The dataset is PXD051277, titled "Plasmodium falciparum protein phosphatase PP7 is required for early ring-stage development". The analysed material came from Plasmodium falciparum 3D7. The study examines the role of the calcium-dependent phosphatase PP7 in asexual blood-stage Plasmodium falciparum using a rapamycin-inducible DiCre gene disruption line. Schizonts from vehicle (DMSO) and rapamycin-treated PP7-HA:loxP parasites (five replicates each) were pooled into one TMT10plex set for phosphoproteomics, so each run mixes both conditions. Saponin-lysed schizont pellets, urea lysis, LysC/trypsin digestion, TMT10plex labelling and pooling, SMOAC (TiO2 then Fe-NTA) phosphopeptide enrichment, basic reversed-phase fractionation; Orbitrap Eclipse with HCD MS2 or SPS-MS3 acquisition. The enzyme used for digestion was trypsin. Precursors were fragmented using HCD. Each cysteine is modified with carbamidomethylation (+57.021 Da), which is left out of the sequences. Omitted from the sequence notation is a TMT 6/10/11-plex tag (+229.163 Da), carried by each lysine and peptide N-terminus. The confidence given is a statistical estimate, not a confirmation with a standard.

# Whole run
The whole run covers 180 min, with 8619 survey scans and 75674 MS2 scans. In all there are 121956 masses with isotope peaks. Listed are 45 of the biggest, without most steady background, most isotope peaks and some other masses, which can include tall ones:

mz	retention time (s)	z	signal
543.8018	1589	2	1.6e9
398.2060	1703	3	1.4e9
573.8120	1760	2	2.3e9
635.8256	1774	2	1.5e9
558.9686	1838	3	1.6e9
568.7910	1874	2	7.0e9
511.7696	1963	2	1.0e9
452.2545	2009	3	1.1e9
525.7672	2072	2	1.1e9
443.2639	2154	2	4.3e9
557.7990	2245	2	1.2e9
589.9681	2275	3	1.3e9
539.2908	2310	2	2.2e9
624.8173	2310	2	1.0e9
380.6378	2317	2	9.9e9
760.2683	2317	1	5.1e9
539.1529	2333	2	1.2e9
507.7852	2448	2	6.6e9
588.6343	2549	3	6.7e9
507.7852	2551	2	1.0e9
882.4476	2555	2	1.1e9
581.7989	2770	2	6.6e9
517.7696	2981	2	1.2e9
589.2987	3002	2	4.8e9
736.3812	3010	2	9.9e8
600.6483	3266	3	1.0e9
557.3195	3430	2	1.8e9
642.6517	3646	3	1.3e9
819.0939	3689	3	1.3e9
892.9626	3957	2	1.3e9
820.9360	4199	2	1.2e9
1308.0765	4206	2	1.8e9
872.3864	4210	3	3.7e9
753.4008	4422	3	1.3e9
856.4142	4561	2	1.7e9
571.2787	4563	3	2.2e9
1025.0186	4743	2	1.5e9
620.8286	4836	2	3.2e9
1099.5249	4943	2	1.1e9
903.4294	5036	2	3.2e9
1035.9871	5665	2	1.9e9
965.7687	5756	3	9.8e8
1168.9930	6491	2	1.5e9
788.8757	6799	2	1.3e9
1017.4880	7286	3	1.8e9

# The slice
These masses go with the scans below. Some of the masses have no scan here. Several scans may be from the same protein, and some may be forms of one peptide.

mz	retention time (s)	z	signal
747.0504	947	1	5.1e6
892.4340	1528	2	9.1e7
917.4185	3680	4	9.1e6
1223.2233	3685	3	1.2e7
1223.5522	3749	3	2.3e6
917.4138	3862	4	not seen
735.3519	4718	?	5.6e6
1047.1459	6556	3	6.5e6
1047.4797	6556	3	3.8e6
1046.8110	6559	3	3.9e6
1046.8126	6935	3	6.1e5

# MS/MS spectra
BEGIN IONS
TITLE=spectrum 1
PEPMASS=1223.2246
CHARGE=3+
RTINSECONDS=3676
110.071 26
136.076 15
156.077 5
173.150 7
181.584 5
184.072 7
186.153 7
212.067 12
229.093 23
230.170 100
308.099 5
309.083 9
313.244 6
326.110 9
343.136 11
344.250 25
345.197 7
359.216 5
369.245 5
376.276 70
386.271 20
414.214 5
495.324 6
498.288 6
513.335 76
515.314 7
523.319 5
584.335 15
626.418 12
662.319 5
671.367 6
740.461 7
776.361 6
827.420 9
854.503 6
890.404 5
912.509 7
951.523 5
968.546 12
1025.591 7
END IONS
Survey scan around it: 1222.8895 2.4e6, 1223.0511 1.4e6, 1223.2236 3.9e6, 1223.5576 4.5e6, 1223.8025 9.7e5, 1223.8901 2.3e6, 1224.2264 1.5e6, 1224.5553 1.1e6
Proposed sequence: RES(+79.97)SS(+79.97)SLLYNNNNNNNM(+15.99)NNINNNIHK as its M+1 isotope
Confidence in the match: 15%
Next best: RES(+79.97)SSS(+79.97)LLYNNNNNNNM(+15.99)NNINNNIHK as its M+1 isotope (prob. 15%); RES(+79.97)SSSLLY(+79.97)NNNNNNNM(+15.99)NNINNNIHK as its M+1 isotope (prob. 10%); RESS(+79.97)S(+79.97)SLLYNNNNNNNM(+15.99)NNINNNIHK as its M+1 isotope (prob. 10%)
Fragment ions (first sequence): [(376.28, "y1"), (513.34, "y2"), (626.42, "y3"), (740.46, "y4"), (854.50, "y5"), (968.55, "y6"), (386.27, "b1"), (515.31, "b2"), (495.32, "y2-H2O"), (951.52, "y6-NH3"), (498.29, "b2-NH3"), (584.34, "b3-H3PO4"), (671.37, "b4-H3PO4"), (229.09, "internal NN"), (343.14, "internal NNN"), (110.07, "H immonium"), (136.08, "Y immonium"), (230.17, "whole tag")]

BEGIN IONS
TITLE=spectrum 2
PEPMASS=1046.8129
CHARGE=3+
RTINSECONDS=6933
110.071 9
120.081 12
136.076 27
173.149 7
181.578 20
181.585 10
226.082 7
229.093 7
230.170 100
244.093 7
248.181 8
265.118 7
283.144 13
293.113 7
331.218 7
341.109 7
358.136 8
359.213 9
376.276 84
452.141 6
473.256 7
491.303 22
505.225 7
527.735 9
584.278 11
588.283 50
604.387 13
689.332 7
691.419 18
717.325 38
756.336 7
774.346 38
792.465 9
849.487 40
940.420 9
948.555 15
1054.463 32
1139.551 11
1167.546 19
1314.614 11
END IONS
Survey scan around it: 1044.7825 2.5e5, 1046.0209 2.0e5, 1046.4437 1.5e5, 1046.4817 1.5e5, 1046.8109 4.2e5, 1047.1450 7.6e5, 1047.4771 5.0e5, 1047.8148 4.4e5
Proposed sequence: ENDEGPS(+79.97)NIFYEENNEVGTSLDK
Confidence in the match: 99%
Next best: -
Fragment ions: [(376.28, "y1"), (491.30, "y2"), (604.39, "y3"), (691.42, "y4"), (792.47, "y5"), (849.49, "y6"), (948.56, "y7"), (359.21, "b1"), (473.26, "b2"), (588.28, "b3"), (717.33, "b4"), (774.35, "b5"), (756.34, "b5-H2O"), (940.42, "b7-H3PO4"), (1054.46, "b8-H3PO4"), (1167.55, "b9-H3PO4"), (1314.61, "b10-H3PO4"), (331.22, "a1"), (689.33, "a4"), (226.08, "internal EN-H2O"), (229.09, "internal NN"), (244.09, "internal EN"), (265.12, "internal YE-CO"), (293.11, "internal YE"), (358.14, "internal ENN"), (120.08, "F immonium"), (136.08, "Y immonium"), (230.17, "whole tag")]

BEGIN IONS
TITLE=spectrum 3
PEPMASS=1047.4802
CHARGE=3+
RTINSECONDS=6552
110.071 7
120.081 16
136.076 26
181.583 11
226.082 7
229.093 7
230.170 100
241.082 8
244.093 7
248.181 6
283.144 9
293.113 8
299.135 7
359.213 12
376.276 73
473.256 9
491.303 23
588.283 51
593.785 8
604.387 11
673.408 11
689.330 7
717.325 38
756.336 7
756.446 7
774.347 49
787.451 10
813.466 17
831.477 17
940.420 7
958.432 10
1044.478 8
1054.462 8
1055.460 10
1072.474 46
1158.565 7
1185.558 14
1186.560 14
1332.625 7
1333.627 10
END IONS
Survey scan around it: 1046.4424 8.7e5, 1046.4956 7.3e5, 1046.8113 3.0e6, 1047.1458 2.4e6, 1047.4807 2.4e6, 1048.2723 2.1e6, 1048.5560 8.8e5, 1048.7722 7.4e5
Proposed sequence: ENDEGPSNIFYEENNEVGTS(+79.97)LDK as its M+2 isotope
Confidence in the match: 90%
Next best: ENDEGPSNIFYEENNEVGT(+79.97)SLDK as its M+2 isotope (prob. 10%)
Fragment ions (first sequence): [(376.28, "y1"), (491.30, "y2"), (604.39, "y3"), (359.21, "b1"), (473.26, "b2"), (588.28, "b3"), (717.33, "b4"), (774.35, "b5"), (958.43, "b7"), (1072.47, "b8"), (1185.56, "b9"), (1332.63, "b10"), (673.41, "y4-H3PO4"), (831.48, "y6-H3PO4"), (756.34, "b5-H2O"), (940.42, "b7-H2O"), (1054.46, "b8-H2O"), (689.33, "a4"), (1044.48, "a8"), (226.08, "internal EN-H2O"), (229.09, "internal NN"), (244.09, "internal EN"), (293.11, "internal YE"), (299.14, "internal PSN"), (120.08, "F immonium"), (136.08, "Y immonium"), (230.17, "whole tag"), (1055.46, "b8-H2O+i"), (1186.56, "b9+i"), (1333.63, "b10+i")]

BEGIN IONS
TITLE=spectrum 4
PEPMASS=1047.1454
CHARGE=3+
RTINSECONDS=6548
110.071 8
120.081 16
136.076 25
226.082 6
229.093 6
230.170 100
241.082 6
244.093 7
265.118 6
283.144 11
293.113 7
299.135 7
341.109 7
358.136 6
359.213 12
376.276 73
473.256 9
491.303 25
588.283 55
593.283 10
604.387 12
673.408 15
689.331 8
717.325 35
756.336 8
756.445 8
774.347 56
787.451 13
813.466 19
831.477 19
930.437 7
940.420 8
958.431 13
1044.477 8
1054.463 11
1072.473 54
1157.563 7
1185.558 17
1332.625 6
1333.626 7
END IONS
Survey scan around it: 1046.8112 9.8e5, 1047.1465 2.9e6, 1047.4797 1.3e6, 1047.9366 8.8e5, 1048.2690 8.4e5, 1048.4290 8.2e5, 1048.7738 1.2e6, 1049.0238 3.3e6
Proposed sequence: ENDEGPSNIFYEENNEVGTS(+79.97)LDK as its M+1 isotope
Confidence in the match: 95%
Next best: -
Fragment ions: [(376.28, "y1"), (491.30, "y2"), (604.39, "y3"), (1157.56, "y8"), (359.21, "b1"), (473.26, "b2"), (588.28, "b3"), (717.33, "b4"), (774.35, "b5"), (958.43, "b7"), (1072.47, "b8"), (1185.56, "b9"), (1332.63, "b10"), (673.41, "y4-H3PO4"), (831.48, "y6-H3PO4"), (756.34, "b5-H2O"), (940.42, "b7-H2O"), (1054.46, "b8-H2O"), (689.33, "a4"), (930.44, "a7"), (1044.48, "a8"), (226.08, "internal EN-H2O"), (229.09, "internal NN"), (244.09, "internal EN"), (265.12, "internal YE-CO"), (293.11, "internal YE"), (299.14, "internal PSN"), (358.14, "internal ENN"), (120.08, "F immonium"), (136.08, "Y immonium"), (230.17, "whole tag"), (1333.63, "b10+i")]

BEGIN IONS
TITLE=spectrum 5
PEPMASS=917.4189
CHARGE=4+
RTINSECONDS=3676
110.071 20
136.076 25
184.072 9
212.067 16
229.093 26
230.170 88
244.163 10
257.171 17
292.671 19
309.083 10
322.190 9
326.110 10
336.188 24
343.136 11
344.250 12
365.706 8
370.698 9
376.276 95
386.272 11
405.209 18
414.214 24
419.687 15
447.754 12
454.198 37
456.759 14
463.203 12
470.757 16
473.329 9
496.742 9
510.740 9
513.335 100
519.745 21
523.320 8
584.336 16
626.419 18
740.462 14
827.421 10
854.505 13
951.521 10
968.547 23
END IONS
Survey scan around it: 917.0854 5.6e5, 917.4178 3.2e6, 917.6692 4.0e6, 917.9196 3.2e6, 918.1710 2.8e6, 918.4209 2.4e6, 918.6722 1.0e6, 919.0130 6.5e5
Proposed sequence: RES(+79.97)SS(+79.97)SLLYNNNNNNNM(+15.99)NNINNNIHK
Confidence in the match: 65%
Next best: RES(+79.97)SSS(+79.97)LLYNNNNNNNM(+15.99)NNINNNIHK (prob. 10%); RESS(+79.97)S(+79.97)SLLYNNNNNNNM(+15.99)NNINNNIHK (prob. 5%); RES(+79.97)S(+79.97)SSLLYNNNNNNNM(+15.99)NNINNNIHK (prob. 5%)
Fragment ions (first sequence): [(376.28, "y1"), (513.34, "y2"), (257.17, "y2²⁺"), (626.42, "y3"), (740.46, "y4"), (854.51, "y5"), (968.55, "y6"), (386.27, "b1"), (951.52, "y6-NH3"), (584.34, "b3-H3PO4"), (292.67, "b3-H3PO4²⁺"), (336.19, "b4-H3PO4²⁺"), (419.69, "b5-H3PO4²⁺"), (463.20, "b6-H3PO4²⁺"), (519.75, "b7-H3PO4²⁺"), (229.09, "internal NN"), (343.14, "internal NNN"), (110.07, "H immonium"), (136.08, "Y immonium"), (230.17, "whole tag")]

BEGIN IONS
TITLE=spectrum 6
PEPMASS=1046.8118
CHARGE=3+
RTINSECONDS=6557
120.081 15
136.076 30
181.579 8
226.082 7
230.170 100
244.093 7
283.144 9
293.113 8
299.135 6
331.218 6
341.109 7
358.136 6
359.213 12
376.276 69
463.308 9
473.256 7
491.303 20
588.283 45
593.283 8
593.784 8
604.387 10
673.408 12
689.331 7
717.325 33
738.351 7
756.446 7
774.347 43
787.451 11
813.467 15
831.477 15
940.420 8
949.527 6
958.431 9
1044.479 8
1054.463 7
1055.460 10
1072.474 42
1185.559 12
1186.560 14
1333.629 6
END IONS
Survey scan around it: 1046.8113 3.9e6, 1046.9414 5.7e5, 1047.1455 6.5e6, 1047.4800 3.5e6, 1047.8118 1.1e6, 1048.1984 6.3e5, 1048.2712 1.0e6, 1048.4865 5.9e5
Same precursor as scan 2, but 6 min earlier. A modification may sit on another residue here, which would move the fragments between the two sites. Recurring here: that scan's b1, b2, b3, b4, b5, y1, y2 and y3.
Proposed sequence: ENDEGPSNIFYEENNEVGTS(+79.97)LDK
Confidence in the match: 90%
Next best: ENDEGPSNIFYEENNEVGT(+79.97)SLDK (prob. 10%)
Fragment ions (first sequence): [(376.28, "y1"), (491.30, "y2"), (604.39, "y3"), (359.21, "b1"), (473.26, "b2"), (588.28, "b3"), (717.33, "b4"), (774.35, "b5"), (958.43, "b7"), (1072.47, "b8"), (1185.56, "b9"), (673.41, "y4-H3PO4"), (831.48, "y6-H3PO4"), (940.42, "b7-H2O"), (1054.46, "b8-H2O"), (331.22, "a1"), (689.33, "a4"), (1044.48, "a8"), (226.08, "internal EN-H2O"), (244.09, "internal EN"), (293.11, "internal YE"), (299.14, "internal PSN"), (358.14, "internal ENN"), (120.08, "F immonium"), (136.08, "Y immonium"), (230.17, "whole tag"), (1055.46, "b8-H2O+i"), (1186.56, "b9+i")]

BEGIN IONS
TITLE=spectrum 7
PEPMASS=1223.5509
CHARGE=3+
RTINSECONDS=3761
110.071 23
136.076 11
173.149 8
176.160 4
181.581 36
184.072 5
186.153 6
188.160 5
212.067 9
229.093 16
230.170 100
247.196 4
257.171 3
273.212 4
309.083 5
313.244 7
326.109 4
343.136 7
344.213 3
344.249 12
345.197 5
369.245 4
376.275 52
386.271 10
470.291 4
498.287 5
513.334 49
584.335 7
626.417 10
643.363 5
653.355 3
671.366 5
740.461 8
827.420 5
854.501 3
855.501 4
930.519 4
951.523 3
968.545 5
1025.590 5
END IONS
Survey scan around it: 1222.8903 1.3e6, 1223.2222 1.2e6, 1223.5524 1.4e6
Proposed sequence: RESSS(+79.97)S(+79.97)LLYNNNNN(+0.98)NNM(+15.99)NNINNNIHK as its M+1 isotope
Confidence in the match: 10%
Next best: RESSS(+79.97)S(+79.97)LLYNNNNNN(+0.98)NM(+15.99)NNINNNIHK as its M+1 isotope (prob. 10%); RESSS(+79.97)S(+79.97)LLYN(+0.98)NNNNNNM(+15.99)NNINNNIHK as its M+1 isotope (prob. 10%); RESSS(+79.97)S(+79.97)LLYNNNNNNNM(+15.99)N(+0.98)NINNNIHK as its M+1 isotope (prob. 5%)
Fragment ions (first sequence): [(376.28, "y1"), (513.33, "y2"), (257.17, "y2²⁺"), (626.42, "y3"), (740.46, "y4"), (854.50, "y5"), (968.55, "y6"), (386.27, "b1"), (345.20, "b4²⁺"), (951.52, "y6-NH3"), (498.29, "b2-NH3"), (584.34, "b3-H2O"), (671.37, "b4-H2O"), (229.09, "internal NN"), (343.14, "internal NNN"), (110.07, "H immonium"), (136.08, "Y immonium"), (230.17, "whole tag"), (855.50, "y5+i")]

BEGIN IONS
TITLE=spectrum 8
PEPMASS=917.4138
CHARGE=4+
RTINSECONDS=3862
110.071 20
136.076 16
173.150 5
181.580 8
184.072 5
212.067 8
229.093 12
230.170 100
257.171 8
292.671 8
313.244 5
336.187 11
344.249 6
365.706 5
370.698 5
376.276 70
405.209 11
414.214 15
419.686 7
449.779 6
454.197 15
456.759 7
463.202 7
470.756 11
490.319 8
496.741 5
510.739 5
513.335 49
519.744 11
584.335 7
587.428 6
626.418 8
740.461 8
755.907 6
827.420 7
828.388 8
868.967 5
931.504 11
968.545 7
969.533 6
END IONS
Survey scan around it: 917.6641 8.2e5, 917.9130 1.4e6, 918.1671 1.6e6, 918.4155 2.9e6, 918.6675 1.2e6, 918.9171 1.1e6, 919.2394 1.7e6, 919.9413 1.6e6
Proposed sequence: RES(+79.97)SS(+79.97)SLLYNNNNNNNM(+15.99)NNINNNIHK
Confidence in the match: 65%
Next best: RES(+79.97)S(+79.97)SSLLYNNNNNNNM(+15.99)NNINNNIHK (prob. 10%); RES(+79.97)SSS(+79.97)LLYNNNNNNNM(+15.99)NNINNNIHK (prob. 5%); RESS(+79.97)S(+79.97)SLLYNNNNNNNM(+15.99)NNINNNIHK (prob. 5%)
Fragment ions (first sequence): [(376.28, "y1"), (513.34, "y2"), (257.17, "y2²⁺"), (626.42, "y3"), (740.46, "y4"), (968.55, "y6"), (584.34, "b3-H3PO4"), (292.67, "b3-H3PO4²⁺"), (336.19, "b4-H3PO4²⁺"), (419.69, "b5-H3PO4²⁺"), (463.20, "b6-H3PO4²⁺"), (519.74, "b7-H3PO4²⁺"), (229.09, "internal NN"), (110.07, "H immonium"), (136.08, "Y immonium"), (230.17, "whole tag")]

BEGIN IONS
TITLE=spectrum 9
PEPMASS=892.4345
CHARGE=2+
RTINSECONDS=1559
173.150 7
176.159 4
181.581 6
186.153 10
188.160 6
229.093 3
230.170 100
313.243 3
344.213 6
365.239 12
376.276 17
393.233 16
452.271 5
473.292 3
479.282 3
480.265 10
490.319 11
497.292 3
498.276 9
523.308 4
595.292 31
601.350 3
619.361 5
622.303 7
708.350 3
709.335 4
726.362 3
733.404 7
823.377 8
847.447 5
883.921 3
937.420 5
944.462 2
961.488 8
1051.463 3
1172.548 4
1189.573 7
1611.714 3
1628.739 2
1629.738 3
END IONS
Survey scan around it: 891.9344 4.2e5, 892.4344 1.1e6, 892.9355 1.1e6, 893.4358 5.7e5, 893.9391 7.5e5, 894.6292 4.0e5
Proposed sequence: NYDNSNNNNEK
Confidence in the match: 85%
Next best: NYDNSNNNENK (prob. 15%)
Fragment ions (first sequence): [(376.28, "y1"), (619.36, "y3"), (733.40, "y4"), (847.45, "y5"), (961.49, "y6"), (344.21, "b1"), (622.30, "b3"), (823.38, "b5"), (937.42, "b6"), (1051.46, "b7"), (601.35, "y3-H2O"), (944.46, "y6-NH3"), (479.28, "a2"), (883.92, "prec-NH3²⁺"), (230.17, "whole tag")]

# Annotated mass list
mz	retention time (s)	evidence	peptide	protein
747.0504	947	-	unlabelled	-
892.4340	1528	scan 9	NYDNSNNNNEK	Clathrin light chain (Q8ILA9)
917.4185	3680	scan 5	RES(+79.97)SS(+79.97)SLLYNNNNNNNM(+15.99)NNINNNIHK (site uncertain)	Clathrin light chain (Q8ILA9)
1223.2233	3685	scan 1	RES(+79.97)SS(+79.97)SLLYNNNNNNNM(+15.99)NNINNNIHK as its M+1 isotope (only a guess)	Clathrin light chain (Q8ILA9), if the peptide is right
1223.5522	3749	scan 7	RESSS(+79.97)S(+79.97)LLYNNNNN(+0.98)NNM(+15.99)NNINNNIHK as its M+1 isotope (only a guess)	Clathrin light chain (Q8ILA9), if the peptide is right
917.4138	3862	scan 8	RES(+79.97)SS(+79.97)SLLYNNNNNNNM(+15.99)NNINNNIHK (site uncertain)	Clathrin light chain (Q8ILA9)
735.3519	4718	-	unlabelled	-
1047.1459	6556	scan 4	ENDEGPSNIFYEENNEVGTS(+79.97)LDK as its M+1 isotope	Clathrin light chain (Q8ILA9)
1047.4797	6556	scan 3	ENDEGPSNIFYEENNEVGTS(+79.97)LDK as its M+2 isotope (site uncertain)	Clathrin light chain (Q8ILA9)
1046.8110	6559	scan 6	ENDEGPSNIFYEENNEVGTS(+79.97)LDK (site uncertain)	Clathrin light chain (Q8ILA9)
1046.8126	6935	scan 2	ENDEGPS(+79.97)NIFYEENNEVGTSLDK	Clathrin light chain (Q8ILA9)

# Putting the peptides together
- Scans 2, 3, 4, 5, 6, 8 and 9: 3 peptides of Clathrin light chain (PF3D7_1435500, Q8ILA9). These scans cover residues 14-47 and 76-101 of its 254 residues. Scans 1 and 7 may belong here too.